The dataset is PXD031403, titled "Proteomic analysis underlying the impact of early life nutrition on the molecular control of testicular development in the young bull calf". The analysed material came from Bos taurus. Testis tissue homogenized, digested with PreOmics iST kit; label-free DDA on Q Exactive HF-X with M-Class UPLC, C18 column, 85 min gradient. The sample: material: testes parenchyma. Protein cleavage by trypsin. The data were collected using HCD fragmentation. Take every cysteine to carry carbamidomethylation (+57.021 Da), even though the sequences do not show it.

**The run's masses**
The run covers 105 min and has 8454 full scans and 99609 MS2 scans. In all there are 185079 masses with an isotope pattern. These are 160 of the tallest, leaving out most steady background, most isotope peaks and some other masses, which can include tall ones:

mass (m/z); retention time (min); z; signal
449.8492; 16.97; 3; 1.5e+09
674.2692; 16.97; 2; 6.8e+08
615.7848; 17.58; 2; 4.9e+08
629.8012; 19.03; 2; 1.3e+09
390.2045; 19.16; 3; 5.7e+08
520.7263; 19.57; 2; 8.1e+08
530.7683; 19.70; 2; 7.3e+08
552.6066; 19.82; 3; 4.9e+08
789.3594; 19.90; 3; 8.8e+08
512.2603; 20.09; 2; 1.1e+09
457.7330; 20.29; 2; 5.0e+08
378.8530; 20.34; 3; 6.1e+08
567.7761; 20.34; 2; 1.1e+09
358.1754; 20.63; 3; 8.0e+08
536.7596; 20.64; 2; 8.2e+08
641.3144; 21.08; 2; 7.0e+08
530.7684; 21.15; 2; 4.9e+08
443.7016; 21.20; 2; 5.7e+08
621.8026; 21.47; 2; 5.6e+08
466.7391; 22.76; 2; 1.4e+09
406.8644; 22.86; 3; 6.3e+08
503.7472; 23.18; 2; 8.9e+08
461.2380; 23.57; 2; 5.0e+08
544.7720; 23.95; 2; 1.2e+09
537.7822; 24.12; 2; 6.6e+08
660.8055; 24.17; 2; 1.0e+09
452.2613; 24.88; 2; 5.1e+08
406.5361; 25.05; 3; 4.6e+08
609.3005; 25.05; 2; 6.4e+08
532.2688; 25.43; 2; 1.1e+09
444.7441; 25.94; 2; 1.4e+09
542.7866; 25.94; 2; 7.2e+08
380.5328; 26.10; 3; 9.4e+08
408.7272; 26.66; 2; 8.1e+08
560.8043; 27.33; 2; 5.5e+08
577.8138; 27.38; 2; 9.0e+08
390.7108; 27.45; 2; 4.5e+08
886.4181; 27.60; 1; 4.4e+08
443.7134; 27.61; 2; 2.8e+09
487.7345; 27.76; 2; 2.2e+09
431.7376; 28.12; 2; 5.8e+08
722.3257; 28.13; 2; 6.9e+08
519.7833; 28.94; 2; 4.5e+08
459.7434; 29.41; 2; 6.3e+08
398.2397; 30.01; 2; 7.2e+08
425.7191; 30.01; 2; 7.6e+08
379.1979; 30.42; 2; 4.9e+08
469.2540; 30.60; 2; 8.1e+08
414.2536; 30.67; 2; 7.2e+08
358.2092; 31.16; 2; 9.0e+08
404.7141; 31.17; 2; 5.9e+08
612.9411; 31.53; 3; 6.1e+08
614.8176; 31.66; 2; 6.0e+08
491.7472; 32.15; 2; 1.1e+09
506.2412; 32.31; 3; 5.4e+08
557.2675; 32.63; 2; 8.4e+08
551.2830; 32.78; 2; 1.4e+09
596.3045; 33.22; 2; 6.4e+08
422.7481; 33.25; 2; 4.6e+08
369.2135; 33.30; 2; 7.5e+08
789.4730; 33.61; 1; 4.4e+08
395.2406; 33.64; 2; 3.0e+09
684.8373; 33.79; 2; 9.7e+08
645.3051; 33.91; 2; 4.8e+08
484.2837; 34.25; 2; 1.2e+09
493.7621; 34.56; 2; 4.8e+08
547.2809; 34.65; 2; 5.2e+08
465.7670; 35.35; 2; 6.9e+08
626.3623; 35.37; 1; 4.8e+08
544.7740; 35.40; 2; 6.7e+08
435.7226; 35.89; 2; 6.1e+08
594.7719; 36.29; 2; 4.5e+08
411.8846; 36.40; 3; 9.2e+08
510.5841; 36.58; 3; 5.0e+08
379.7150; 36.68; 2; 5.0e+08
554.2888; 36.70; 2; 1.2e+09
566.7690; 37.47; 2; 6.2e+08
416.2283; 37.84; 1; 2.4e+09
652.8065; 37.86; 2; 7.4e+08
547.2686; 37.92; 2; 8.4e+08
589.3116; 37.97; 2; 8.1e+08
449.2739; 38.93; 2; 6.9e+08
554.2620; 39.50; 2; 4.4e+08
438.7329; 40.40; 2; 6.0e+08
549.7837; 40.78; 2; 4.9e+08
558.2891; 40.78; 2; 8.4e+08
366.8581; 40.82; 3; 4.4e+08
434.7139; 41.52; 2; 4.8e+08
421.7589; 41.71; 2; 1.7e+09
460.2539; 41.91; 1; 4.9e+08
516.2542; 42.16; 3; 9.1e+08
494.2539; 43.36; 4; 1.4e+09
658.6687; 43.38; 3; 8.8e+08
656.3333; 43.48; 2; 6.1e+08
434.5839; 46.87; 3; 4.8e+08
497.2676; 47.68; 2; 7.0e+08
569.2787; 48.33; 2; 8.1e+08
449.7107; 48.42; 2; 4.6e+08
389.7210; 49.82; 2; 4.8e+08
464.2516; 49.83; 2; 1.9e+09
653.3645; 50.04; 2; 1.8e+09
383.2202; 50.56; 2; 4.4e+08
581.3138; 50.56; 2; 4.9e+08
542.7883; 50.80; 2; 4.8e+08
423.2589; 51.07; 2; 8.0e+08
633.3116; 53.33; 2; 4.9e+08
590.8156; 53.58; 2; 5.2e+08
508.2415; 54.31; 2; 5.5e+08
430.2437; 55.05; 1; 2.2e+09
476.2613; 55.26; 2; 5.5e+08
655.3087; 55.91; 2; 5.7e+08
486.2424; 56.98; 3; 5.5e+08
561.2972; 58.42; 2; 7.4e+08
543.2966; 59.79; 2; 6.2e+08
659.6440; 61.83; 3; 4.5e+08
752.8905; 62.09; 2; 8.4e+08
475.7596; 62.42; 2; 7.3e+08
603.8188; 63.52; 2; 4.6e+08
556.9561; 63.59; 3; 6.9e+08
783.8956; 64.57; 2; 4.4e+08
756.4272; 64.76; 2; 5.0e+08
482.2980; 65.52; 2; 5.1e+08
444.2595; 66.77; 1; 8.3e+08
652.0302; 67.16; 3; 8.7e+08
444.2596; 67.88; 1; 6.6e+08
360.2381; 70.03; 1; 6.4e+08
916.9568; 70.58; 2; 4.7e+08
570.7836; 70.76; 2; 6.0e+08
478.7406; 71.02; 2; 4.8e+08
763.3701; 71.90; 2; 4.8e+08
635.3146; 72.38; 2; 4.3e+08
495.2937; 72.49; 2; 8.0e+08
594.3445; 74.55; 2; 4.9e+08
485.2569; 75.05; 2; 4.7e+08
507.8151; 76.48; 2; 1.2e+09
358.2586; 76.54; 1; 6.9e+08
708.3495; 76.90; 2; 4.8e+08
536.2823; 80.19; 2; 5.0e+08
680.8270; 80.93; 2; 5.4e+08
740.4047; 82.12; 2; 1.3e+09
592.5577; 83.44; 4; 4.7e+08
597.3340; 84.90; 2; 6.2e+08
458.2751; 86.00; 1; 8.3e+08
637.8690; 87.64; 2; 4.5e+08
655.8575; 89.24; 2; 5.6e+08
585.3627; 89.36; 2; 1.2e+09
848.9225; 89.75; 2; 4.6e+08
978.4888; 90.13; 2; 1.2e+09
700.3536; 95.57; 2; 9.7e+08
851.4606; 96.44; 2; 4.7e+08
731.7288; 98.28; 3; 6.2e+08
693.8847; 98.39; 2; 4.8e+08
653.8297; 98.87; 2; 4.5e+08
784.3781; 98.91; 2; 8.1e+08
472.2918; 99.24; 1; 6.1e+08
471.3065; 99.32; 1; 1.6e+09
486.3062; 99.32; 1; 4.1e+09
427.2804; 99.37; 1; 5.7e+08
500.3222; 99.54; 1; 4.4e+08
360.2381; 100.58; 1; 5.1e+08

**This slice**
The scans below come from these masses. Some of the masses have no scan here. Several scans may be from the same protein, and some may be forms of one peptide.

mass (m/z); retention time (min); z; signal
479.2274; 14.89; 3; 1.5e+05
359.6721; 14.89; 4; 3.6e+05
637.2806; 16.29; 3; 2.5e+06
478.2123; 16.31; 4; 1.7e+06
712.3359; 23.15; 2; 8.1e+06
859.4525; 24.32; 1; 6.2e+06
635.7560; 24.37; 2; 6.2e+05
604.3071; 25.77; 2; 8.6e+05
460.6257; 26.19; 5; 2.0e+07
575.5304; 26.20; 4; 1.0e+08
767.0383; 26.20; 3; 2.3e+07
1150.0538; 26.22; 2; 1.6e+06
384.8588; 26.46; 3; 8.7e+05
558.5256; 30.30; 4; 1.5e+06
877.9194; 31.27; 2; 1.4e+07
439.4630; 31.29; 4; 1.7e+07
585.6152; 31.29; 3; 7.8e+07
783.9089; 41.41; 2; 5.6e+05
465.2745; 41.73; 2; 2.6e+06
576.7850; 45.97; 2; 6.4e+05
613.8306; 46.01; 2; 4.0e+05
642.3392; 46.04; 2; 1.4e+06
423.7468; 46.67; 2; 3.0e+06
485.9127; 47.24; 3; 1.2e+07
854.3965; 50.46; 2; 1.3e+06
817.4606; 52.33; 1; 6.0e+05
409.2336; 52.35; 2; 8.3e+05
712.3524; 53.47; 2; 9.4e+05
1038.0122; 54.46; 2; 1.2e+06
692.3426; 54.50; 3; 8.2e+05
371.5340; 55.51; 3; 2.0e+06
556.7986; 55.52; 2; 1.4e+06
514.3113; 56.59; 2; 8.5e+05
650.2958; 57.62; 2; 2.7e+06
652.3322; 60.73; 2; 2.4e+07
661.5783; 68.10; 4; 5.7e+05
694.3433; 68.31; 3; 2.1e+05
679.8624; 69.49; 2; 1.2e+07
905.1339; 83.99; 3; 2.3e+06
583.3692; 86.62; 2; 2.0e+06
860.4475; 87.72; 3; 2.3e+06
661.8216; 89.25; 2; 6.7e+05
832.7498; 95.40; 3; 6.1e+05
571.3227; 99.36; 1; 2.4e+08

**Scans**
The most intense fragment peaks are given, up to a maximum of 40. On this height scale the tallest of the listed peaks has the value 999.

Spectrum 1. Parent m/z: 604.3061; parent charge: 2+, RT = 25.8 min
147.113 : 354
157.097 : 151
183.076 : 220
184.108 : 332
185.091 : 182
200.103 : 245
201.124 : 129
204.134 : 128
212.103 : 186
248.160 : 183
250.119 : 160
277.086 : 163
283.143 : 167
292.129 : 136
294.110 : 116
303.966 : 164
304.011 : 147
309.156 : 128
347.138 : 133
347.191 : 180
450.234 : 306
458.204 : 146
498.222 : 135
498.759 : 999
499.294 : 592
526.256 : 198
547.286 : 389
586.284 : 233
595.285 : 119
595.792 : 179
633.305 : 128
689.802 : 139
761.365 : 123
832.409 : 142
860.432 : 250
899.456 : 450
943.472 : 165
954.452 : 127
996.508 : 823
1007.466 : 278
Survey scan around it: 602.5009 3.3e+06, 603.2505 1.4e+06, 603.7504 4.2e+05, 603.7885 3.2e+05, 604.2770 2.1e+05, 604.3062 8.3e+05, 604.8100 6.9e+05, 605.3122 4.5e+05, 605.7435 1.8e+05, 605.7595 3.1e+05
Peak labels:
499.294  y4+
899.456  y8+
450.234  y8++
996.508  y9+ +P
498.759  y9++
547.286  y10++ +P
212.103  b2+ +NP
309.156  b3+ +P
292.129  b3-NH3+
184.108  a2+
595.792  precursor-NH3++
157.097  int PS-CO
185.091  int PS
498.222  int PPSTD
Likeliest peptide: NPPPSTDPNLR
Estimated probability: 65%
Other contenders: other (35%)
Protein: FUBP3 protein (FUBP3, A6QP83), if the peptide is right
Probable second peptide in the scan: AQM[+15.9949]VQEDLEK (2+), giving y1+ 147.113, b2+ 200.103, b3+ 347.138, y5+ 633.305, y6+ 761.365, y7+ 860.432, y8+ 1007.466

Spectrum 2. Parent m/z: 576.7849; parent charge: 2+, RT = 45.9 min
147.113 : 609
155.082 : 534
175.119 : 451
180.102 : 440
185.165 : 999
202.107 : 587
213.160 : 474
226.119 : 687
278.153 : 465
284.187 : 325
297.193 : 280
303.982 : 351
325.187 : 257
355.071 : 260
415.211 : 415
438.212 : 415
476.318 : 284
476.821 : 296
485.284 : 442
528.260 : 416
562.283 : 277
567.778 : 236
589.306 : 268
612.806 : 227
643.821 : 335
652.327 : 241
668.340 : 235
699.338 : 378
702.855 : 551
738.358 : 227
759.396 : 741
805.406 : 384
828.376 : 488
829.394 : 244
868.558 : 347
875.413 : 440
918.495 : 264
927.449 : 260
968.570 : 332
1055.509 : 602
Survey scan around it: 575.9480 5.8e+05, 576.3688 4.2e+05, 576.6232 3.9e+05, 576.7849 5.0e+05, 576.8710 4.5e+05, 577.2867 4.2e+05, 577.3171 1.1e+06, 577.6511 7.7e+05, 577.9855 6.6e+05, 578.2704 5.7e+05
Peak labels:
147.113  y1+ +K
278.153  y2+ +M
415.211  y3+ +H
562.283  y4+ +F
699.338  y5+ +H
828.376  y6+ +E
927.449  y7+ +V
1055.509  y9+ +GA
528.260  y9++
155.082  b2+ +PG
226.119  b3+ +A
325.187  b4+ +V
738.358  b7+ +EHF
875.413  b8+ +H
438.212  b8++
297.193  a4+
567.778  precursor-H2O++
Likeliest peptide: PGAVEHFHMK
Estimated probability: 99%
Protein: B-cell receptor-associated protein (BCAP31, Q5E9F1)

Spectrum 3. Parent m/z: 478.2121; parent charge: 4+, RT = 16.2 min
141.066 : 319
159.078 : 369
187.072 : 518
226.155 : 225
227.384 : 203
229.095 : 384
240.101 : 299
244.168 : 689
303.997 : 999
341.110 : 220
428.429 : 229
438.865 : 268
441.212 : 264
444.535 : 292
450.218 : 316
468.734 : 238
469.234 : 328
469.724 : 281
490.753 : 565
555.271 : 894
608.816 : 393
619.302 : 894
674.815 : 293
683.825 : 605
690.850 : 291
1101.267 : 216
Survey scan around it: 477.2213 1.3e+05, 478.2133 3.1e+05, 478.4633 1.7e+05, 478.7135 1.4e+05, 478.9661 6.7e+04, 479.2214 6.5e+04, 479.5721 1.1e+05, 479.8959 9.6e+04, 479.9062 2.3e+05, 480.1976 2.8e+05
Peak labels:
244.168  y2+ +PK
441.212  y7++
490.753  y8++ +V
555.271  y9++ +E
619.302  y10++ +Q
683.825  y11++ +E
229.095  b2+ +NN
226.155  y2-H2O+
674.815  y11-H2O++
341.110  b3-NH3+
159.078  int EG-CO
187.072  int EG
Likeliest peptide: NNEGEEQEVRDDNHPK
Estimated probability: 90%
Protein: Golgi integral membrane protein 4 (GOLIM4, E1BAB5)

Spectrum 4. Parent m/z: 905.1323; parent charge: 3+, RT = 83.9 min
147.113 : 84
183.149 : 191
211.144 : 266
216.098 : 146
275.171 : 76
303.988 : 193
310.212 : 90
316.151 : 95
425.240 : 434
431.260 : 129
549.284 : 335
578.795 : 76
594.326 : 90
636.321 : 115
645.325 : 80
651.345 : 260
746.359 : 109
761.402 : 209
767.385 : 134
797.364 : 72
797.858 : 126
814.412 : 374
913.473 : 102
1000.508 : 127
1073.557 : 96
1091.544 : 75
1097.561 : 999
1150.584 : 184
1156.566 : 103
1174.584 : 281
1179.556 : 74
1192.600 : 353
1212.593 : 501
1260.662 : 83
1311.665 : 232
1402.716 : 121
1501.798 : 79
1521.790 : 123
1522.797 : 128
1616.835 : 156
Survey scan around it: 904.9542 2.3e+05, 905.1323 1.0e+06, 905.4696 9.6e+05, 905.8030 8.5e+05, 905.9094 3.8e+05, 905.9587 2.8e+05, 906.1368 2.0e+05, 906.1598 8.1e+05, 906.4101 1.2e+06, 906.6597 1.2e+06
Peak labels:
147.113  y1+ +K
275.171  y2+ +Q
431.260  y4+ +GV
594.326  y5+ +Y
651.345  y6+ +G
814.412  y7+ +Y
913.473  y8+ +V
1000.508  y9+ +S
1097.561  y10+ +P
549.284  y10++
1212.593  y11+ +D
1311.665  y12+ +V
1521.790  y14+ +PL
761.402  y14++
316.151  b3+ +IDS
1091.544  b10+
1192.600  b11+ +T
645.325  b12++ +P
1402.716  b13+ +L
1501.798  b14+ +V
1616.835  b15+ +D
1174.584  b11-H2O+
636.321  b12-H2O++
183.149  int IP-CO
211.144  int IP
310.212  int PLV
425.240  int PLVD
1522.797  y14+ M+1
Likeliest peptide: IDSIPHLNNSTPLVDPSVYGYGVQK
Estimated probability: 99%
Protein: FUBP3 protein (FUBP3, A6QP83)

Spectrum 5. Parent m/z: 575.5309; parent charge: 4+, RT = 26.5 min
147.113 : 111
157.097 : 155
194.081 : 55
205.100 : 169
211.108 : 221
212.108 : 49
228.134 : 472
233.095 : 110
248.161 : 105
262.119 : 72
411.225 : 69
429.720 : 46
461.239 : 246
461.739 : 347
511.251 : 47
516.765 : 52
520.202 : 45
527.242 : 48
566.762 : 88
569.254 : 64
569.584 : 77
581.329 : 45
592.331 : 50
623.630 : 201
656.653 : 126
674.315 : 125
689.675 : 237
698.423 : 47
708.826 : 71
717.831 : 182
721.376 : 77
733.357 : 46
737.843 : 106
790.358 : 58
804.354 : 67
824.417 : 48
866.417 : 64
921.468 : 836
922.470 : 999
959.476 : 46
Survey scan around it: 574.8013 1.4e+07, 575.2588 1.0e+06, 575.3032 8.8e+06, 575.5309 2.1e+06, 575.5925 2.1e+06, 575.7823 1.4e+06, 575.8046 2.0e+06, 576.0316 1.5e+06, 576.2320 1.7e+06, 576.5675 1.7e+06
Peak labels:
147.113  y1+ +K
248.161  y2+ +T
737.843  y14++
866.417  y16++ +EK
623.630  y17+++ +H
656.653  y18+++ +V
689.675  y19+++ +V
733.357  y20+++ +M
233.095  b2+ +TM
205.100  a2+
Likeliest peptide: TMVVHEKPDDLGRGGNEESTK
Estimated probability: 90%
Protein: Superoxide dismutase [Cu-Zn] (SOD1, P00442)

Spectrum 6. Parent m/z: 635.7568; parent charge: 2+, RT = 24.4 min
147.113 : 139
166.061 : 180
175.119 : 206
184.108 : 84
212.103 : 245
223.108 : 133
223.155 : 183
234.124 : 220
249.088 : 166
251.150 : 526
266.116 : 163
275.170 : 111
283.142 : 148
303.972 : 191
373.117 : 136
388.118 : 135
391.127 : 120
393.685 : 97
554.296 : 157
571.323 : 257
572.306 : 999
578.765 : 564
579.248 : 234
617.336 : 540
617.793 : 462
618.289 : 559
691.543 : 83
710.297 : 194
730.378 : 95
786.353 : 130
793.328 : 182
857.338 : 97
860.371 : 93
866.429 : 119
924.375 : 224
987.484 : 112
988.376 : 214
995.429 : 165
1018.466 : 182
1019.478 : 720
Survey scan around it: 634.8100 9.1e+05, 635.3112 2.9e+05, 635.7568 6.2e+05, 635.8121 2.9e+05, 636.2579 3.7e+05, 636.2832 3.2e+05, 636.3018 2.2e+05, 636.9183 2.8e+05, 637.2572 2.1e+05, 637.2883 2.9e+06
Peak labels:
175.119  y1+ +R
710.297  y5+
857.338  y6+ +M[+15.9949]
988.376  y7+ +M
212.103  b2+ +NP
283.142  b3+ +A
924.375  y7-CH4SO+
266.116  b3-NH3+
184.108  a2+
Likeliest peptide: NPAMM[+15.9949]QEM[+15.9949]MR
Estimated probability: 50%
Other contenders: NPAMM[+15.9949]QEMM[+15.9949]R (40%); other (10%)
These differ only in where the modification sits.
Protein: Retina ubiquilin (UBQLN1, Q95M59)

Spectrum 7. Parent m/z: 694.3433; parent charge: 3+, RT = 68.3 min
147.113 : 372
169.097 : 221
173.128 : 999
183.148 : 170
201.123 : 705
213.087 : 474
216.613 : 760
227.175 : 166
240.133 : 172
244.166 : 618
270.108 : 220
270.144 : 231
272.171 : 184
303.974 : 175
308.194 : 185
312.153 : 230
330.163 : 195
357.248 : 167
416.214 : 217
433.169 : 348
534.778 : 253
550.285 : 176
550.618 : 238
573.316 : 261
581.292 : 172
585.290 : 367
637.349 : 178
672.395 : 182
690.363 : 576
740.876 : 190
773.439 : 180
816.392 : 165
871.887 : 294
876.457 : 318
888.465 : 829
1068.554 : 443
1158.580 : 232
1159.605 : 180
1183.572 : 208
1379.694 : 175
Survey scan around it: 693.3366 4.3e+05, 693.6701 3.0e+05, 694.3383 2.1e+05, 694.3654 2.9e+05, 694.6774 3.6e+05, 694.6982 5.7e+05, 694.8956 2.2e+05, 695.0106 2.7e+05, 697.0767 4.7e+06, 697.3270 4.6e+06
Peak labels:
585.290  y4+
1068.554  y9+
534.778  y9++
1183.572  y10+ +D
1379.694  y12+ +PV
690.363  y12++
740.876  y13++ +T
433.169  b4+
816.392  y15-NH3++
270.108  int GPD
270.144  int PAT
312.153  int PVD
581.292  int PATPVD
Likeliest peptide: YGPDPATPVDPTTAIHLCR
Estimated probability: 90%
Protein: a variant or close relative of Fatty acid synthase (FASN, Q71SP7)

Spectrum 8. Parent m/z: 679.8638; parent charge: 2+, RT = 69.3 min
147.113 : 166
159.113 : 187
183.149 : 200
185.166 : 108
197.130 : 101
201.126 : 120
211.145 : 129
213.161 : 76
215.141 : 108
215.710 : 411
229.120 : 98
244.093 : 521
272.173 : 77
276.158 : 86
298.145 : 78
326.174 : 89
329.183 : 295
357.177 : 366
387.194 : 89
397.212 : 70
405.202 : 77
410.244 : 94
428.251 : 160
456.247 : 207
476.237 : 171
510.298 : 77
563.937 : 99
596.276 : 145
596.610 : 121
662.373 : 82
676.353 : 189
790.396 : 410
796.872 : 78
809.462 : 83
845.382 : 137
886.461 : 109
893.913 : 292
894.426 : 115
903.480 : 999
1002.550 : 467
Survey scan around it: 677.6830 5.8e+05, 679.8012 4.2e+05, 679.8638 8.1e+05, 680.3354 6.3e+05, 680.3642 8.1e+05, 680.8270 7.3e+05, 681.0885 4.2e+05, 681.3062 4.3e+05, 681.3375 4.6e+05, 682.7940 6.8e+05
Peak labels:
147.113  y1+ +K
276.158  y2+ +E
405.202  y3+ +E
476.237  y4+ +A
676.353  y6+ +SL
790.396  y7+ +N
903.480  y8+ +L
1002.550  y9+ +V
244.093  b3+ +GAD
357.177  b4+ +L
456.247  b5+ +V
886.461  y8-NH3+
329.183  a4+
428.251  a5+
185.166  int LV-CO
201.126  int SL
213.161  int LV
229.120  int DL
Likeliest peptide: GADLVLNSLAEEK
Estimated probability: 99%
Protein: Fatty acid synthase (FASN, Q71SP7)

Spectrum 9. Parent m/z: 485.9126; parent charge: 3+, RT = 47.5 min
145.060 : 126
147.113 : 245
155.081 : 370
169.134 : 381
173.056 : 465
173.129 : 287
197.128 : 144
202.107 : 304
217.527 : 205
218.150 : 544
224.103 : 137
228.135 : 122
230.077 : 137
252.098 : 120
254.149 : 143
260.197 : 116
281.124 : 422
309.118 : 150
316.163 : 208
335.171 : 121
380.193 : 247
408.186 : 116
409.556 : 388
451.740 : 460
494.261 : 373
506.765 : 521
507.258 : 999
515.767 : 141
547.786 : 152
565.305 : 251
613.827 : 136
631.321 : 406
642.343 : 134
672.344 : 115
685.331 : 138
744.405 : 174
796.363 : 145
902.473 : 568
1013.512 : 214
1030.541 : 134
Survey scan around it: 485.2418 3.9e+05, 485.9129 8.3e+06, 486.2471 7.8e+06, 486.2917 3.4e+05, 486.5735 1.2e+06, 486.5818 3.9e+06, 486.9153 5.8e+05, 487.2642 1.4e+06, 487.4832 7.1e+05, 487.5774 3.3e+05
Peak labels:
147.113  y1+ +K
218.150  y2+ +A
494.261  y4+ +FE
631.321  y5+ +H
316.163  y5++
744.405  y6+ +I
902.473  y8+ +GT
451.740  y8++
1030.541  y9+ +Q
515.767  y9++
565.305  y10++ +V
613.827  y11++ +P
409.556  y11+++
642.343  y12++ +G
173.056  b2+ +GD
230.077  b3+ +G
1013.512  y9-NH3+
506.765  y9-H2O++
507.258  y9-NH3++
309.118  b4-H2O+
408.186  b5-H2O+
145.060  a2+
155.081  int GP
169.134  int PV-CO
197.128  int PV
228.135  int VQ
254.149  int GPV
Likeliest peptide: GDGPVQGTIHFEAK
Estimated probability: 99%
Protein: Superoxide dismutase [Cu-Zn] (SOD1, P00442)

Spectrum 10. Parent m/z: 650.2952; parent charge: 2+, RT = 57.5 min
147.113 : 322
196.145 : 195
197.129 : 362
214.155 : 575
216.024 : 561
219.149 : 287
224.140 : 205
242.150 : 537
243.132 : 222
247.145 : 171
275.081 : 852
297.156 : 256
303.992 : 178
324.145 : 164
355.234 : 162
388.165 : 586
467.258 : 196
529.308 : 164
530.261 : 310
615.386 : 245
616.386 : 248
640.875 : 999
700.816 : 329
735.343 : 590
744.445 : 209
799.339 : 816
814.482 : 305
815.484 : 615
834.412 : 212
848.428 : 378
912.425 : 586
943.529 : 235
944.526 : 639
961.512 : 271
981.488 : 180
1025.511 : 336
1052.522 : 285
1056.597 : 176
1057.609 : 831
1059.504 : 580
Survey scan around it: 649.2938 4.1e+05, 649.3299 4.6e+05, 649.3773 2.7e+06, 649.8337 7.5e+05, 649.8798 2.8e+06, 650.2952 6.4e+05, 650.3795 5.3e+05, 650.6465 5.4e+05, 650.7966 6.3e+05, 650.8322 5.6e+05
Peak labels:
799.339  y7+
912.425  y8+ +L
1025.511  y9+ +L
275.081  b2+ +NC
388.165  b3+ +L
735.343  y7-CH4SO+
848.428  y8-CH4SO+
961.512  y9-CH4SO+
Likeliest peptide: NCLLGM[+15.9949]EFSGR
Estimated probability: 90%
Protein: Fatty acid synthase (FASN, Q71SP7)

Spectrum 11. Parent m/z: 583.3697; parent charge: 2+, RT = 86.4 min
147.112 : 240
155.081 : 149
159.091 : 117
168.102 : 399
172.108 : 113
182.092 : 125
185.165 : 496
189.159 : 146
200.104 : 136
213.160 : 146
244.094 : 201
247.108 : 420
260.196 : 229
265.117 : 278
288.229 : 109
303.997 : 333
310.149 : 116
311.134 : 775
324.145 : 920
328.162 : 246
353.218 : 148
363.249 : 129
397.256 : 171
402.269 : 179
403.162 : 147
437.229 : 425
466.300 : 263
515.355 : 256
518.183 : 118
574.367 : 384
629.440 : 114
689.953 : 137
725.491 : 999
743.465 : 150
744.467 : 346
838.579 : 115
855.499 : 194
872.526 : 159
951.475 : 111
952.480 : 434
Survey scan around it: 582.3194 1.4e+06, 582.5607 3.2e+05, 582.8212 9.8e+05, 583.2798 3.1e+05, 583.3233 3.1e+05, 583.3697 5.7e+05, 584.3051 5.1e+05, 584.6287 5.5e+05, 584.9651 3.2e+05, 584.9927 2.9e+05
Peak labels:
147.112  y1+ +K
260.196  y2+ +I
515.355  y5+ +AAI
725.491  y7+ +PL
363.249  y7++
838.579  y8+ +I
200.104  b2+ +QA
328.162  b3+ +Q
182.092  b2-H2O+
310.149  b3-H2O+
311.134  b3-NH3+
172.108  a2+
574.367  precursor-H2O++
353.218  int PLAA
466.300  int PLAAI
Likeliest peptide: QAQIPLAAIIK
Estimated probability: 99%
Protein: SEC24 homolog D, COPII coat complex component (SEC24D, A0AAA9TZY5)

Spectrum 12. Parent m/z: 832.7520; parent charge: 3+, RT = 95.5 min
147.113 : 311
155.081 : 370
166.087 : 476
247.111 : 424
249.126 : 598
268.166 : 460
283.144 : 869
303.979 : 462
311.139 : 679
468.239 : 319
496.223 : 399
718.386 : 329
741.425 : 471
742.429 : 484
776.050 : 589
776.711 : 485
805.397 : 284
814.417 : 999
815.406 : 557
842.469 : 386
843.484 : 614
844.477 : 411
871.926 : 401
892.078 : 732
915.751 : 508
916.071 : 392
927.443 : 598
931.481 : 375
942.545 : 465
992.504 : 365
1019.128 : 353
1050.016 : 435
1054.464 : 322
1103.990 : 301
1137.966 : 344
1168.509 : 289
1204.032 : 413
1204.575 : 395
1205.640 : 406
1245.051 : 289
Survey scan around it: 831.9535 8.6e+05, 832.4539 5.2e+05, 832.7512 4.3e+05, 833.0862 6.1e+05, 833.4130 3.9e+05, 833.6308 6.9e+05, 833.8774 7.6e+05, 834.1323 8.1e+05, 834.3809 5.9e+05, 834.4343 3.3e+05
Peak labels:
718.386  y7+
814.417  y15++
871.926  y16++ +D
992.504  y18++ +LQ
776.050  y21+++ +PMN
268.166  b3+ +LGP
805.397  y15-H2O++
927.443  y17-NH3++
496.223  b5-NH3+
Likeliest peptide: LGPMNLQDPFDLSHNVAANVTSR
Estimated probability: 90%
Protein: Elongation factor 1-gamma (TUT1, A0A3Q1MNQ1)

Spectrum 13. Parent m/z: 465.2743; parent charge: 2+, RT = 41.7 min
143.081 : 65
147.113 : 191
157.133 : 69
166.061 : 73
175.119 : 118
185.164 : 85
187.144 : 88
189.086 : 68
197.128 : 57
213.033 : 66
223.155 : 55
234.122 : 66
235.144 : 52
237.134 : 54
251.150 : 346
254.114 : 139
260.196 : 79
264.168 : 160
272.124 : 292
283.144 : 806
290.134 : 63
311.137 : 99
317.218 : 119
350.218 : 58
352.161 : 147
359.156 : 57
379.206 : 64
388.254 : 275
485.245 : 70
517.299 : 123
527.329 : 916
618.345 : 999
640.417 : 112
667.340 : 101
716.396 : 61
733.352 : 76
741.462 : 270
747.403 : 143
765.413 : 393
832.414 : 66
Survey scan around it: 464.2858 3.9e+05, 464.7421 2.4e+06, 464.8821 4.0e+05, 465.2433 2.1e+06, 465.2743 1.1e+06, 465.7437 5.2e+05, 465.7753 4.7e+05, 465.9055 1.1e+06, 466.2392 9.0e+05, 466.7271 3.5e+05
Peak labels:
175.119  y1+ +R
527.329  y5+
264.168  y5++
640.417  y6+ +L
741.462  y7+ +T
189.086  b2+ +ST
290.134  b3+ +T
272.124  b3-H2O+
Likeliest peptide: STTLPAAIR
Estimated probability: 99%
Protein: SEC24 homolog D, COPII coat complex component (SEC24D, A0AAA9TZY5)

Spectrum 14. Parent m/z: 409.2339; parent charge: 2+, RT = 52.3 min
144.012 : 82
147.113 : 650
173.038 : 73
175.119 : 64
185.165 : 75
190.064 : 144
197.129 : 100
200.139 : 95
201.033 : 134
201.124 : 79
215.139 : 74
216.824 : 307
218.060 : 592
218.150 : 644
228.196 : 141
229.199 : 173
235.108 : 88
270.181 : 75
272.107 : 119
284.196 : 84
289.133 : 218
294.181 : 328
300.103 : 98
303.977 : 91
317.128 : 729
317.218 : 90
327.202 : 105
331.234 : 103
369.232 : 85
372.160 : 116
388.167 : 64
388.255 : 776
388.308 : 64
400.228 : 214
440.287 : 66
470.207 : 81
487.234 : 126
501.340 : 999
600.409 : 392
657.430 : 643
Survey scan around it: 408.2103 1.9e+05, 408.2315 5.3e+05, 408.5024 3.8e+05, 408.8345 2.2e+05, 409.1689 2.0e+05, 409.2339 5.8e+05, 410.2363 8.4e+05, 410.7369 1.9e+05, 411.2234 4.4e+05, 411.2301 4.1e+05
Peak labels:
147.113  y1+ +K
218.150  y2+ +A
331.234  y3+ +I
388.255  y4+ +G
501.340  y5+ +I
600.409  y6+ +V
657.430  y7+ +G
218.060  b2+ +CG
317.128  b3+ +V
487.234  b5+ +IG
200.139  y2-H2O+
201.124  y2-NH3+
190.064  a2+
289.133  a3+
400.228  precursor-H2O++
270.181  int GVI
284.196  int IGI
327.202  int GVIG
Likeliest peptide: CGVIGIAK
Estimated probability: 99%
Protein: Superoxide dismutase [Cu-Zn] (SOD1, P00442)

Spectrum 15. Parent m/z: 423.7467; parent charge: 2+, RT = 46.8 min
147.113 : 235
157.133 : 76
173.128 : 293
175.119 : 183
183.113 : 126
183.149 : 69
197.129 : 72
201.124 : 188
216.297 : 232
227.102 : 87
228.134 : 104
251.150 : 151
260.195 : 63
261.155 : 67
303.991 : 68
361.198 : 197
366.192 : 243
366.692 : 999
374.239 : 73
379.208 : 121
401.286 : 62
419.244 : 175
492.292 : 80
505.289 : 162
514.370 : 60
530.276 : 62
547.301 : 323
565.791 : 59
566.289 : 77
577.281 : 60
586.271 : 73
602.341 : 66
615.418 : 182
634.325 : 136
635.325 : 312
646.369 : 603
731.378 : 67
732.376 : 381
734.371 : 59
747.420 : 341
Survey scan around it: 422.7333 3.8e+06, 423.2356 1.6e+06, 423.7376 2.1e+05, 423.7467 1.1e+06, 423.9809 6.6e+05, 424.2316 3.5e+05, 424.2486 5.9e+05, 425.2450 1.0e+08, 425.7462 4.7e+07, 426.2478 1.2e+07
Peak labels:
175.119  y1+ +R
419.244  y3+ +LM
547.301  y4+ +Q
646.369  y5+ +V
747.420  y6+ +T
201.124  b2+ +VT
530.276  y4-NH3+
183.113  b2-H2O+
173.128  a2+
Likeliest peptide: VTVQLMR
Estimated probability: 99%
Protein: Protein HP-20 homolog (Q2KIT0)

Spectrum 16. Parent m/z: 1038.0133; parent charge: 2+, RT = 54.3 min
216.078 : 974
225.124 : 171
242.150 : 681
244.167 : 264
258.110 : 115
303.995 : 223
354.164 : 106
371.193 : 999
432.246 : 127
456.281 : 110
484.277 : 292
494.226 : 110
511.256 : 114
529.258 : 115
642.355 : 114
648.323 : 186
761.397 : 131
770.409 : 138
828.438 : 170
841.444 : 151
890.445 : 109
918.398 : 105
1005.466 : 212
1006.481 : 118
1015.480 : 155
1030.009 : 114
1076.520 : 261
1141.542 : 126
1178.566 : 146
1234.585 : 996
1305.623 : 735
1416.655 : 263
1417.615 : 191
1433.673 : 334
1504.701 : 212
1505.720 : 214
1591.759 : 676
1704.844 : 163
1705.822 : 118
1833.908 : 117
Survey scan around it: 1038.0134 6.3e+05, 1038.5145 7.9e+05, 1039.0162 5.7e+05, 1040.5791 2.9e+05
Peak labels:
244.167  y2+ +PK
432.246  y4+ +ST
648.323  y6+ +TD
761.397  y7+ +L
890.445  y8+ +E
1005.466  y9+ +D
1076.520  y10+ +A
1234.585  y12+ +GT
1305.623  y13+ +A
1433.673  y14+ +Q
1504.701  y15+ +A
1591.759  y16+ +S
1704.844  y17+ +I
1833.908  y18+ +E
242.150  b2+ +LQ
371.193  b3+ +E
484.277  b4+ +I
642.355  b6+ +SA
770.409  b7+ +Q
841.444  b8+ +A
529.258  y5-H2O+
1416.655  y14-NH3+
225.124  b2-NH3+
354.164  b3-NH3+
456.281  a4+
258.110  int QE
Likeliest peptide: LQEISAQAGTADELTDSTPK
Estimated probability: 99%
Protein: Fatty acid synthase (FASN, Q71SP7)

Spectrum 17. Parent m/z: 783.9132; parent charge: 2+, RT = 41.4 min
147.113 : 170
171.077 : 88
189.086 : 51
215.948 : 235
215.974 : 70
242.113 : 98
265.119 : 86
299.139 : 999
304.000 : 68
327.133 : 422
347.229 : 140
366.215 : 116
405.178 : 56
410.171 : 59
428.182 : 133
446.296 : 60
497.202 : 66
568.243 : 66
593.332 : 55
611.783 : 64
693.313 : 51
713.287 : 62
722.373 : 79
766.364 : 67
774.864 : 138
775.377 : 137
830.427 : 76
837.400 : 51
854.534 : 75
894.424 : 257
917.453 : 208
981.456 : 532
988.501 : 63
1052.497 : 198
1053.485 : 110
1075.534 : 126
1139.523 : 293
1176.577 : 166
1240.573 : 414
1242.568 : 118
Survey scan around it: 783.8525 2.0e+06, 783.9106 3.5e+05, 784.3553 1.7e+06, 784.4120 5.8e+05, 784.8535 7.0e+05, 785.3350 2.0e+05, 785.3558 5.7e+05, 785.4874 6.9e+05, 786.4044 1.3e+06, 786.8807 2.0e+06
Peak labels:
147.113  y1+ +K
854.534  y8+
713.287  b7+
Likeliest peptide: TGSDHTNPTSPLLVK
Estimated probability: 60%
Other contenders: MTTTIRHFSSGSIK with an M+1 precursor (5%); other (35%)
The fragments do not clearly separate these candidates.
Protein: RALBP1 associated Eps domain containing 1 (REPS1, F6Q4T4), if the peptide is right
Probable second peptide in the scan: YYTSASGDEM[+15.9949]VSLK (2+), giving b2+ 327.133, y3+ 347.229, b3+ 428.182, y4+ 446.296, y5+ 593.332, y6+ 722.373, y7+ 837.400, y8+ 894.424, y9+ 981.456, y10+ 1052.497, y11+ 1139.523, y12+ 1240.573

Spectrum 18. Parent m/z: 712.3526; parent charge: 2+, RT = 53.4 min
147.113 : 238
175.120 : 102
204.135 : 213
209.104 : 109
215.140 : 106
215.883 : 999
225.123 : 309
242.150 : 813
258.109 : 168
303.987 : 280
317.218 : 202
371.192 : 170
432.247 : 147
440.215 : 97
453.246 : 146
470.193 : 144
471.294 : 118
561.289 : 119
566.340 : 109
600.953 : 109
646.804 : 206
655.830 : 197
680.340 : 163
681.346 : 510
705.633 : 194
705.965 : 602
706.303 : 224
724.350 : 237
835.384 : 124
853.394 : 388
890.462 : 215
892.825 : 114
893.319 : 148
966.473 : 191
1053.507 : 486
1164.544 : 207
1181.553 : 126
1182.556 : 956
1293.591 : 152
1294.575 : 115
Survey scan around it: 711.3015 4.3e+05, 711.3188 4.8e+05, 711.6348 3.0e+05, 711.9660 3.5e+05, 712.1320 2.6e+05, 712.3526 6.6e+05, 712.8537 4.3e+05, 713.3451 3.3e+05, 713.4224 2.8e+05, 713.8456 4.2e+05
Peak labels:
147.113  y1+ +K
204.135  y2+ +G
317.218  y3+ +L
432.247  y4+ +D
561.289  y5+ +E
724.350  y6+ +Y
853.394  y7+ +E
966.473  y8+ +I
1053.507  y9+ +S
1182.556  y10+ +E
242.150  b2+ +LQ
371.192  b3+ +E
835.384  y7-H2O+
1164.544  y10-H2O+
1293.591  y11-NH3+
646.804  y11-H2O++
225.123  b2-NH3+
440.215  b4-H2O+
258.109  int QE
Likeliest peptide: LQESIEYEDLGK
Estimated probability: 99%
Protein: Ral transcription factor IIH subunit 1 (GTF2H1, A0AAF6DLT9)

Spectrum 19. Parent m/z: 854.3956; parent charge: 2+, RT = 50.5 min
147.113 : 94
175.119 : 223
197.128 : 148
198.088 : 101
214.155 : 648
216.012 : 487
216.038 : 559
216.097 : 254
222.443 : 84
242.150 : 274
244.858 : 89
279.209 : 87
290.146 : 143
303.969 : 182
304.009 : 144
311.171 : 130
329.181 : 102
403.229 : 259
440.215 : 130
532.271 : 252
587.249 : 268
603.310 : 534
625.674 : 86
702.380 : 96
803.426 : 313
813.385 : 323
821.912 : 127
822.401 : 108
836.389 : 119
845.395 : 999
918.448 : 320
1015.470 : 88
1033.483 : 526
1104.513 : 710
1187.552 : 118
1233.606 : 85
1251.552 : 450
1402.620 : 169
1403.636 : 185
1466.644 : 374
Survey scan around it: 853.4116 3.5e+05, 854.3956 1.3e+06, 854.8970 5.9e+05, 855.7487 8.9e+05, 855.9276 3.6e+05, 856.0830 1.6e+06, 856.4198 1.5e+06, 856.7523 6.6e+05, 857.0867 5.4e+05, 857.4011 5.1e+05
Peak labels:
175.119  y1+ +R
290.146  y2+ +D
403.229  y3+ +L
532.271  y4+ +E
603.310  y5+ +A
702.380  y6+ +V
803.426  y7+ +T
918.448  y8+ +D
1033.483  y9+ +D
1104.513  y10+ +A
1251.552  y11+ +M[+15.9949]
1466.644  y13+ +SQ
242.150  b2+ +QI
329.181  b3+ +S
1015.470  y9-H2O+
1187.552  y11-CH4SO+
311.171  b3-H2O+
440.215  b4-NH3+
587.249  b5-NH3+
214.155  a2+
822.401  precursor-CH4SO++
845.395  precursor-H2O++
198.088  int SQ-H2O
216.097  int SQ
Likeliest peptide: QISQM[+15.9949]ADDTVAELDR
Estimated probability: 99%
Protein: Ribosome-recycling factor, mitochondrial (MRRF, Q0VCQ4)

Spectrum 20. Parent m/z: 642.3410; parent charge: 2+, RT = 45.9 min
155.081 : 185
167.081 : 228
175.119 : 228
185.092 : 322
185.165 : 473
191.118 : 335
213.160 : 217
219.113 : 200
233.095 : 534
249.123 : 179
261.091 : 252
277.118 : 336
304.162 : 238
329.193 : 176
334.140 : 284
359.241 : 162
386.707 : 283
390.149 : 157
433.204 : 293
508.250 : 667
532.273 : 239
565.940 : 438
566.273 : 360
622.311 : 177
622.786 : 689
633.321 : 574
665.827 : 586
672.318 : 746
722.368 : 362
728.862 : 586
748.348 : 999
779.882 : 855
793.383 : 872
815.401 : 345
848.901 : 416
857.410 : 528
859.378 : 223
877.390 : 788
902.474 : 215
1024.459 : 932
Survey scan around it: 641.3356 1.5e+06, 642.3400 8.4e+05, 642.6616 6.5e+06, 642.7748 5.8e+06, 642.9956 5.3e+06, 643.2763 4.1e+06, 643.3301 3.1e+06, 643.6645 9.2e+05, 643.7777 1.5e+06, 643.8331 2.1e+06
Peak labels:
902.474  y8+
155.081  b2+ +GP
386.707  b8-H2O++
Likeliest peptide: GPVQGTIHFEAK
Estimated probability: 30%
Other contenders: VPGGARGESAVGAR (15%); other (55%)
The fragments do not clearly separate these candidates.
Protein: Superoxide dismutase [Cu-Zn] (SOD1, P00442), if the peptide is right

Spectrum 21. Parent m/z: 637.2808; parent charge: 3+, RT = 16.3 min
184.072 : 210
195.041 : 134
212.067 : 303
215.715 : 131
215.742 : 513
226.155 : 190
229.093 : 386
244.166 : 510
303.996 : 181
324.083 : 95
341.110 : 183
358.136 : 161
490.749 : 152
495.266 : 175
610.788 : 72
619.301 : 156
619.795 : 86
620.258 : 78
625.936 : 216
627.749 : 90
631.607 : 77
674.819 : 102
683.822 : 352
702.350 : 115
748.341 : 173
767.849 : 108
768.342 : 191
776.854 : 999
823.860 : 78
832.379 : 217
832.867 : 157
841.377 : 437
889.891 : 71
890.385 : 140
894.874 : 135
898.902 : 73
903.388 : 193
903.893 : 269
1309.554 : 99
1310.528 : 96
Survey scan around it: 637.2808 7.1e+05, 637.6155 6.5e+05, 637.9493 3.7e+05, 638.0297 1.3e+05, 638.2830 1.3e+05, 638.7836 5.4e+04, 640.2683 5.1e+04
The same neutral mass as scan 3, at another charge and at about the same time. The peaks in common include scan 3's b2+, y2+, y8++, y10++ and y11++.
Peak labels:
244.166  y2+ +PK
495.266  y4+ +NH
490.749  y8++
619.301  y10++ +QE
683.822  y11++ +E
748.341  y12++ +E
776.854  y13++ +G
841.377  y14++ +E
229.093  b2+ +NN
358.136  b3+ +E
226.155  y2-H2O+
610.788  y10-NH3++
674.819  y11-H2O++
767.849  y13-H2O++
768.342  y13-NH3++
832.867  y14-NH3++
889.891  y15-NH3++
212.067  b2-NH3+
341.110  b3-NH3+
631.607  precursor-NH3+++
890.385  y15-NH3++ M+1
Likeliest peptide: NNEGEEQEVRDDNHPK
Estimated probability: 99%
Protein: Golgi integral membrane protein 4 (GOLIM4, E1BAB5)

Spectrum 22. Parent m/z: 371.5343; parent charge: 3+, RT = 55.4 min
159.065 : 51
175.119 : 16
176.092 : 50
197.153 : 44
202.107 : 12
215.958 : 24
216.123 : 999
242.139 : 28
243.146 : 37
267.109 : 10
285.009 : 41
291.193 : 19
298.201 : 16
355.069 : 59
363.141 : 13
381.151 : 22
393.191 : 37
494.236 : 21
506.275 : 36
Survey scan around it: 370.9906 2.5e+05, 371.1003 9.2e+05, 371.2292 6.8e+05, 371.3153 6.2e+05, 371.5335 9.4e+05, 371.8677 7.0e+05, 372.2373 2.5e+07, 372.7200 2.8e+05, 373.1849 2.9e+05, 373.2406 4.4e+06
Peak labels:
175.119  y1+ +R
393.191  y3+ +SM
506.275  y4+ +L
267.109  b2+ +EH
381.151  b3+ +N
494.236  b4+ +L
363.141  b3-H2O+
Likeliest peptide: EHNLLLSMR
Estimated probability: 90%
Protein: Fatty acid synthase (FASN, Q71SP7)

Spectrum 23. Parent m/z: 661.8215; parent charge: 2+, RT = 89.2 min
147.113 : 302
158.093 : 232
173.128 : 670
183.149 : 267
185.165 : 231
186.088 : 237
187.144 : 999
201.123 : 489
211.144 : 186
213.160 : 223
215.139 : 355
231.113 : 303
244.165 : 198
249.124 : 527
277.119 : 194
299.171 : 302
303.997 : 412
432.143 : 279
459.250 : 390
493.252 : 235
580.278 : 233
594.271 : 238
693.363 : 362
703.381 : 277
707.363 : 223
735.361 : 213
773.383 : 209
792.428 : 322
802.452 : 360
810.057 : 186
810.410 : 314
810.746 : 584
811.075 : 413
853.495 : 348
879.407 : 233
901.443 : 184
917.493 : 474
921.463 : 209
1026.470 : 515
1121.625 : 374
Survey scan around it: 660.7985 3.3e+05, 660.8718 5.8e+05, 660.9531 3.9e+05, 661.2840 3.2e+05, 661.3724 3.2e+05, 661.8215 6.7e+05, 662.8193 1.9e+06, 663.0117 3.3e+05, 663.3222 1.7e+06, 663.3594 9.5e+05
Peak labels:
147.113  y1+ +K
580.278  y6+
693.363  y7+ +I
792.428  y8+ +V
432.143  b3+ +[+42.0106]-MEE
901.443  b8+
Likeliest peptide: [+42.0106]-MEEVVITGMSGK
Estimated probability: 90%
Protein: Fatty acid synthase (FASN, Q71SP7)

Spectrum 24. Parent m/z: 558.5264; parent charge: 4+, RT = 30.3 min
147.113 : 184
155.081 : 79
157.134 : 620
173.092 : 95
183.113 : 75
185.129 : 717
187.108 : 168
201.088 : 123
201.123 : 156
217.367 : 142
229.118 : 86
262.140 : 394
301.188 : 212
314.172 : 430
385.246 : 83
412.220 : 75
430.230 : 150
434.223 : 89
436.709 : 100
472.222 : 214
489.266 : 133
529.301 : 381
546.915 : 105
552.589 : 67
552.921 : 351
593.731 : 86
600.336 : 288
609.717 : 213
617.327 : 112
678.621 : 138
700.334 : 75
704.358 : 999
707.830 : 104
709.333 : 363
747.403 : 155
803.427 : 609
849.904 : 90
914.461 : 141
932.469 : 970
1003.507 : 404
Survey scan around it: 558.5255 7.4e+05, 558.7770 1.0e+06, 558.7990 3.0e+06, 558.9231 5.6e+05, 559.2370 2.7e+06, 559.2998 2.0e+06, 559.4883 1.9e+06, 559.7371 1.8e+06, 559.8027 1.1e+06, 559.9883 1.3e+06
Peak labels:
147.113  y1+ +K
262.140  y2+ +D
434.223  y4+ +TA
704.358  y7+ +GNV
932.469  y9+ +DL
707.830  b13++
472.222  b13+++
849.904  b16++ +LGN
914.461  y9-H2O+
Likeliest peptide: HGGPKDEERHVGDLGNVTADK
Estimated probability: 90%
Protein: Superoxide dismutase [Cu-Zn] (SOD1, P00442)
Probable second peptide in the scan: LAEVSQNIDK (2+), giving b2+ 185.129, b3+ 314.172, y4+ 489.266, y5+ 617.327, y7+ 803.427, y9+ 1003.507

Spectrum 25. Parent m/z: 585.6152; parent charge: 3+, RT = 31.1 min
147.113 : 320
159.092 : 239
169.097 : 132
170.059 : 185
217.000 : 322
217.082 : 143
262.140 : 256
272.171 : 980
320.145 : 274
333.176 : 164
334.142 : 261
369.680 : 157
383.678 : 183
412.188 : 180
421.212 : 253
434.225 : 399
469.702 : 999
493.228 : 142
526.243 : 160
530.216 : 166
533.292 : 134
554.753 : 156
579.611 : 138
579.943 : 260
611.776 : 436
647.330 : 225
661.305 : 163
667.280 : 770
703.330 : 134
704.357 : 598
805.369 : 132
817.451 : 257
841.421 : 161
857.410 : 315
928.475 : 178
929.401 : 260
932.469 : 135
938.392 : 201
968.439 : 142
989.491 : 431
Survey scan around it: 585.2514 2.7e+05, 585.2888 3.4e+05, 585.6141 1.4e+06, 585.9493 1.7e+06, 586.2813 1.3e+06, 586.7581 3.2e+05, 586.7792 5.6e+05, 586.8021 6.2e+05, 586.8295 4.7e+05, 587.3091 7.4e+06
Against scan 24, the neutral mass is about 476.25 Da lighter. Shared peaks include that scan's y1+, y2+, y4+, y7+ and y9+. Moved by the same mass, divided by the ion's charge: that scan's b13++ to 469.702 (b8++ here), b16++ to 611.776 (b11++ here).
Peak labels:
147.113  y1+ +K
262.140  y2+ +D
333.176  y3+ +A
434.225  y4+ +T
533.292  y5+ +V
647.330  y6+ +N
704.357  y7+ +G
932.469  y9+ +DL
989.491  y10+ +G
530.216  b4+
667.280  b5+ +H
334.142  b5++
383.678  b6++ +V
412.188  b7++ +G
938.392  b8+ +D
469.702  b8++
526.243  b9++ +L
554.753  b10++ +G
611.776  b11++ +N
661.305  b12++ +V
217.082  a2+
579.611  precursor-H2O+++
579.943  precursor-NH3+++
Likeliest peptide: DEERHVGDLGNVTADK
Estimated probability: 99%
Protein: Superoxide dismutase [Cu-Zn] (SOD1, P00442)

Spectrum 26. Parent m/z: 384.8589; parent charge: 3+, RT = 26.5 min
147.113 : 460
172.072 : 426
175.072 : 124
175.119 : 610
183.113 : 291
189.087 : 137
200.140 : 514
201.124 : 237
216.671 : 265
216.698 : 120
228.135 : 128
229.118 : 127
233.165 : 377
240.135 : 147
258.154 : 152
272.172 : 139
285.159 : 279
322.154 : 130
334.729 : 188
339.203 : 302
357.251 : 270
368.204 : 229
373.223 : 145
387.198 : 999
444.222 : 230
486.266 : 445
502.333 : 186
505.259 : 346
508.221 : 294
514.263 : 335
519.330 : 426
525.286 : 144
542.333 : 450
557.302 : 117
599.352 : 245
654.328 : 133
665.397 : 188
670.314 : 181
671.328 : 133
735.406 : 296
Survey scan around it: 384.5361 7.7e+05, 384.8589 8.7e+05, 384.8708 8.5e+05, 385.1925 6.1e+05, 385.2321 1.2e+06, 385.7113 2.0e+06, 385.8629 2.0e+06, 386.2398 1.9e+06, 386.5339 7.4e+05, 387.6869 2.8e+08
Peak labels: -
Likeliest peptide: unassigned

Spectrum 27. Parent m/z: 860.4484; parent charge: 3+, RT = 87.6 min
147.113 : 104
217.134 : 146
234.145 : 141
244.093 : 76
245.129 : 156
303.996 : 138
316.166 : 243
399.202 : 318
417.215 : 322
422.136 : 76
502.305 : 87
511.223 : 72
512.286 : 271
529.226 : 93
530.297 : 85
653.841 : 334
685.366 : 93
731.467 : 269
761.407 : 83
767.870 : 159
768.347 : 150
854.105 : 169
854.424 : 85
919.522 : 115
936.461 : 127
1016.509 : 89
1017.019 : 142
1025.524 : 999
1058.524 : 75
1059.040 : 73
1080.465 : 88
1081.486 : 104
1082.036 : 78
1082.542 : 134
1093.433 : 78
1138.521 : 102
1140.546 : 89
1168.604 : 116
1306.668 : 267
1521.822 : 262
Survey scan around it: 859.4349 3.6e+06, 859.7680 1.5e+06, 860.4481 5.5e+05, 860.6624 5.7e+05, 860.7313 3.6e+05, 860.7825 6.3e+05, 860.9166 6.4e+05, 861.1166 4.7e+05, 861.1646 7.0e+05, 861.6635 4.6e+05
Peak labels:
685.366  y7+
936.461  y9+ +NH
1521.822  y14+
761.407  y14++
1025.524  y19++
245.129  b2+ +PF
316.166  b3+ +A
417.215  b4+ +T
530.297  b5+ +I
1058.524  b10+
1016.509  y19-H2O++
1017.019  y19-NH3++
399.202  b4-H2O+
512.286  b5-H2O+
217.134  a2+
502.305  a5+
244.093  int NE
529.226  int PSNET
Likeliest peptide: PFATIPSNETPLYLVNHGEAGPVR
Estimated probability: 90%
Protein: SEC24 homolog D, COPII coat complex component (SEC24D, A0AAA9TZY5)

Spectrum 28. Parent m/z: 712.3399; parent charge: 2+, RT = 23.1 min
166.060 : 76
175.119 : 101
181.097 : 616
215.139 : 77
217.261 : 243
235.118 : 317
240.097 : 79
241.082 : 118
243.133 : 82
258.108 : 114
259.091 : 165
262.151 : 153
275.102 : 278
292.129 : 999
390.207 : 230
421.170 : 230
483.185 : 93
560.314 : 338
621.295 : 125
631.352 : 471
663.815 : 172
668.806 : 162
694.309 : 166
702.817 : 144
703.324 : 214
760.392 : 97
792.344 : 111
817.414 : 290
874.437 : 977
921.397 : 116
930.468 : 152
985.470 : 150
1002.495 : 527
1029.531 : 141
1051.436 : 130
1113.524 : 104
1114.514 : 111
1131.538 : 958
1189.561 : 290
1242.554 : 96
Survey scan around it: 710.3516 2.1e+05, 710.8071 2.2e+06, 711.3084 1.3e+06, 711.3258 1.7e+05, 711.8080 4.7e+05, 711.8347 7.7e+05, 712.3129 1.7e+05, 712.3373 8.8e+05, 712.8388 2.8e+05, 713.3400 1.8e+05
Peak labels:
175.119  y1+ +R
262.151  y2+ +S
390.207  y3+ +Q
560.314  y5+ +GL
631.352  y6+ +A
760.392  y7+ +E
817.414  y8+ +G
874.437  y9+ +G
1002.495  y10+ +Q
1131.538  y11+ +E
292.129  b2+ +YQ
421.170  b3+ +E
985.470  y10-NH3+
1113.524  y11-H2O+
1114.514  y11-NH3+
621.295  y12-H2O++
275.102  b2-NH3+
703.324  precursor-NH3++
240.097  int QE-H2O
258.108  int QE
Likeliest peptide: YQEQGGEAGLQSR with an M+1 precursor
Estimated probability: 90%

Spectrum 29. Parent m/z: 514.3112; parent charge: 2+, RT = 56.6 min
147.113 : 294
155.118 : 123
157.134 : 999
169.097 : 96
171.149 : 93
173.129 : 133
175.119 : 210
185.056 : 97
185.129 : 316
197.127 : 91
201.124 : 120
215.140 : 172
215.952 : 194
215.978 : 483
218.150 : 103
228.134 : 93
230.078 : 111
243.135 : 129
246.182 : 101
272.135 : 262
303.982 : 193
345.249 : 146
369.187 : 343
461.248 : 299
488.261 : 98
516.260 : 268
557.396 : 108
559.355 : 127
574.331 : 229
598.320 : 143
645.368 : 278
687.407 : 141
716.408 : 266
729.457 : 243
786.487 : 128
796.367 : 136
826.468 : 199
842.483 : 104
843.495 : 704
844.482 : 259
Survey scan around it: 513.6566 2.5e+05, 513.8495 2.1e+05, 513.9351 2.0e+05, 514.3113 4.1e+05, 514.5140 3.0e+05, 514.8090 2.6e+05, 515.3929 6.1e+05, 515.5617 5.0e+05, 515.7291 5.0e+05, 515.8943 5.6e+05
Peak labels:
147.113  y1+ +K
246.182  y2+ +V
345.249  y3+ +V
557.396  y5+ +LV
729.457  y7+ +GD
843.495  y8+ +N
185.129  b2+ +AL
826.468  y8-NH3+
157.134  a2+
Likeliest peptide: ALNGDLVVVK
Estimated probability: 99%
Protein: DIS3-like exonuclease 2 (DIS3L2, E1B7R0)

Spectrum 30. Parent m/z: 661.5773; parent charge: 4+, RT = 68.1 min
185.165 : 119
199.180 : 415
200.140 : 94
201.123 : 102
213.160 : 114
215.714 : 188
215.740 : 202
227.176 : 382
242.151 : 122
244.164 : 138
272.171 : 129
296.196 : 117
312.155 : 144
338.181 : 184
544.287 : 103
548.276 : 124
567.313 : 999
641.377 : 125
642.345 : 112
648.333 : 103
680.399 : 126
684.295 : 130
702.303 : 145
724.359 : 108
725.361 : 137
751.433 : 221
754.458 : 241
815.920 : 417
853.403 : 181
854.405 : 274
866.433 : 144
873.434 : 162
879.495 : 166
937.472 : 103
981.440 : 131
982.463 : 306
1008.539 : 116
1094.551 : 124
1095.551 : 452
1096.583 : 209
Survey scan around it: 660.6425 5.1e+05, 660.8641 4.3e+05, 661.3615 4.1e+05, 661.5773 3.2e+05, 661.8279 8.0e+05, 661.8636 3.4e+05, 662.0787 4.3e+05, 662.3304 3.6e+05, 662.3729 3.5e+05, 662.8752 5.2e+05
Peak labels:
815.920  y14++
544.287  y14+++
873.434  y15++ +D
702.303  b7+
684.295  b7-H2O+
Likeliest peptide: YGPDPATPVDPTTAIHLCRGDVYK
Estimated probability: 60%
Other contenders: other (40%)
Protein: a variant or close relative of Fatty acid synthase (FASN, Q71SP7), if the peptide is right
Probable second peptide in the scan: LSLEQALPPEPK (2+), giving b2+ 201.123, y2+ 244.164, y5+ 567.313, b6+ 642.345, y6+ 680.399, y7+ 751.433, y8+ 879.495, y9+ 1008.539

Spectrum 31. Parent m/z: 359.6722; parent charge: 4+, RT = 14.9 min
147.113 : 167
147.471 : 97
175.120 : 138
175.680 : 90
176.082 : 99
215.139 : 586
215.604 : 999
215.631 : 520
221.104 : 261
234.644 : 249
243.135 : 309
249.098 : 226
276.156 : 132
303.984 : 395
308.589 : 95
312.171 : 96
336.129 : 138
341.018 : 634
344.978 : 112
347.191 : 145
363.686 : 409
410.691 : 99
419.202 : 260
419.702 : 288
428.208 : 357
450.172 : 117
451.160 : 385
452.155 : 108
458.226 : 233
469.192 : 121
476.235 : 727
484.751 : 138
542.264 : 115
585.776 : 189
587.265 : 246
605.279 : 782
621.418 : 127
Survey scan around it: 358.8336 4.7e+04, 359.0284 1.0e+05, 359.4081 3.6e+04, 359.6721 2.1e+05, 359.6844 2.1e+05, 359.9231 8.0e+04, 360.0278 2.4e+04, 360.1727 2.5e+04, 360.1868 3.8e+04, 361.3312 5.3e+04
Peak labels:
175.120  y1+ +R
234.644  y3++ +HR
363.686  y5++ +EE
428.208  y6++ +E
484.751  y7++ +L
542.264  y8++ +D
585.776  y9++ +S
419.202  y6-H2O++
476.235  y7-NH3++
249.098  b2-NH3+
336.129  b3-NH3+
450.172  b4-H2O+
451.160  b4-NH3+
Likeliest peptide: QHSDLEEEHRR
Estimated probability: 99%
Protein: Golgi integral membrane protein 4 (GOLIM4, E1BAB5)

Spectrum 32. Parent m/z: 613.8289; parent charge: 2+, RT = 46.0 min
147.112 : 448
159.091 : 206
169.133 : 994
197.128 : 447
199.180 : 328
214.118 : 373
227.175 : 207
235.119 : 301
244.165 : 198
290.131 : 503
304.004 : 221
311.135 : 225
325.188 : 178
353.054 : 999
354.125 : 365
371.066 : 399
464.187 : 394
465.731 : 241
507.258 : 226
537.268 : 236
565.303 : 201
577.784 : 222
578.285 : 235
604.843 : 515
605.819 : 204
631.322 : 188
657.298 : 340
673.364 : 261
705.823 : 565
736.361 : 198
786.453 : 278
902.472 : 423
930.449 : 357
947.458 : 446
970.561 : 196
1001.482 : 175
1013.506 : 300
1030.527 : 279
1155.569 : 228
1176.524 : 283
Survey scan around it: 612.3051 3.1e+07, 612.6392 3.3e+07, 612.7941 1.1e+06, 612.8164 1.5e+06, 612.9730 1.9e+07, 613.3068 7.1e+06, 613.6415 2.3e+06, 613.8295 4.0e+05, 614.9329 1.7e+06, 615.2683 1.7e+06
Compared with scan 9, the neutral mass is about 229.07 Da lighter. Shared peaks include scan 9's y1+, y5+, y8+, y9+ and y10++.
Peak labels:
147.112  y1+ +K
631.322  y5+
902.472  y8+ +GTI
1030.527  y9+ +Q
565.303  y10++ +V
197.128  b2+ +PV
325.188  b3+ +Q
1013.506  y9-NH3+
507.258  y9-NH3++
169.133  a2+
Likeliest peptide: PVQGTIHFEAK
Estimated probability: 99%
Protein: Superoxide dismutase [Cu-Zn] (SOD1, P00442)

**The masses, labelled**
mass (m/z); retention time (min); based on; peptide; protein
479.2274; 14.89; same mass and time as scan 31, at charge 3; QHSDLEEEHRR; GOLIM4
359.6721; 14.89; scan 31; QHSDLEEEHRR; GOLIM4
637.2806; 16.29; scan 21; NNEGEEQEVRDDNHPK; GOLIM4
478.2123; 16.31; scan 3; NNEGEEQEVRDDNHPK; GOLIM4
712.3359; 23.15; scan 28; YQEQGGEAGLQSR with an M+1 precursor; -
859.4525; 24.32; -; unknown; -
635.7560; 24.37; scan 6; NPAMM[+15.9949]QEM[+15.9949]MR (site uncertain); UBQLN1
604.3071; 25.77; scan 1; NPPPSTDPNLR (uncertain); FUBP3, if the peptide is right
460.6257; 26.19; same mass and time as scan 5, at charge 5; TMVVHEKPDDLGRGGNEESTK; SOD1
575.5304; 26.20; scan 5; TMVVHEKPDDLGRGGNEESTK; SOD1
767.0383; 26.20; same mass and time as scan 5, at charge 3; TMVVHEKPDDLGRGGNEESTK; SOD1
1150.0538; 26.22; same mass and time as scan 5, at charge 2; TMVVHEKPDDLGRGGNEESTK; SOD1
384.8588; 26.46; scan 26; unknown; -
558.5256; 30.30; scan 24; HGGPKDEERHVGDLGNVTADK; SOD1
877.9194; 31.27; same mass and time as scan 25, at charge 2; DEERHVGDLGNVTADK; SOD1
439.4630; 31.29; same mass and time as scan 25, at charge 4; DEERHVGDLGNVTADK; SOD1
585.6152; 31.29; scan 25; DEERHVGDLGNVTADK; SOD1
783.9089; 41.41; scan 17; TGSDHTNPTSPLLVK (uncertain); REPS1, if the peptide is right
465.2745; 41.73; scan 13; STTLPAAIR; SEC24D
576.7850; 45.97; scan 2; PGAVEHFHMK; BCAP31
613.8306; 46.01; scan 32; PVQGTIHFEAK; SOD1
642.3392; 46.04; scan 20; GPVQGTIHFEAK (only a guess); SOD1, if the peptide is right
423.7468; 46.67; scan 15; VTVQLMR; Protein HP-20 homolog (Q2KIT0)
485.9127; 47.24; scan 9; GDGPVQGTIHFEAK; SOD1
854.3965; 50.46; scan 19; QISQM[+15.9949]ADDTVAELDR; MRRF
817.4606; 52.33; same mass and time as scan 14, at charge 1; CGVIGIAK; SOD1
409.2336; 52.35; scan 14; CGVIGIAK; SOD1
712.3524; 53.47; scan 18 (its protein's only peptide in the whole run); LQESIEYEDLGK; GTF2H1 (rests on one peptide)
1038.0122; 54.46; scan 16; LQEISAQAGTADELTDSTPK; FASN
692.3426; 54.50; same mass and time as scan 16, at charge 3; LQEISAQAGTADELTDSTPK; FASN
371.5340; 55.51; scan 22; EHNLLLSMR; FASN
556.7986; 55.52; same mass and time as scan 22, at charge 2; EHNLLLSMR; FASN
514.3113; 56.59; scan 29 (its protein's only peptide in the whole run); ALNGDLVVVK; DIS3L2 (rests on one peptide)
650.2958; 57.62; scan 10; NCLLGM[+15.9949]EFSGR; FASN
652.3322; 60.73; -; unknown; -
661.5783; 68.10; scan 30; YGPDPATPVDPTTAIHLCRGDVYK (uncertain); a variant or close relative of FASN, if the peptide is right
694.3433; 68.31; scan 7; YGPDPATPVDPTTAIHLCR; a variant or close relative of FASN
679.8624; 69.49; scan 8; GADLVLNSLAEEK; FASN
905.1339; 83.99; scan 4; IDSIPHLNNSTPLVDPSVYGYGVQK; FUBP3
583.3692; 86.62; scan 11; QAQIPLAAIIK; SEC24D
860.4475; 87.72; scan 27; PFATIPSNETPLYLVNHGEAGPVR; SEC24D
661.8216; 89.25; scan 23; [+42.0106]-MEEVVITGMSGK; FASN
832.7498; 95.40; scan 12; LGPMNLQDPFDLSHNVAANVTSR; TUT1
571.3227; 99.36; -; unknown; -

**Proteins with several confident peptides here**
- Scans 3, 21 and 31: 2 peptides of Golgi integral membrane protein 4 (GOLIM4, E1BAB5). These scans cover residues 131-141 and 651-666 of its 695 residues.
- Scans 5, 9, 14, 24, 25 and 32: 6 peptides of Superoxide dismutase [Cu-Zn] (SOD1, P00442). These scans cover residues 11-24, 70-90, 115-135 and 145-152 of its 152 residues. Scan 20 may belong here too.
- Scans 7, 8, 10, 16, 22 and 23: 6 peptides of Fatty acid synthase (FASN, Q71SP7) or of its close relatives. Scan 30 may belong here too.
- Scans 11, 13 and 27: 3 peptides of SEC24 homolog D, COPII coat complex component (SEC24D, A0AAA9TZY5). These scans cover residues 328-362 and 899-907 of its 1045 residues.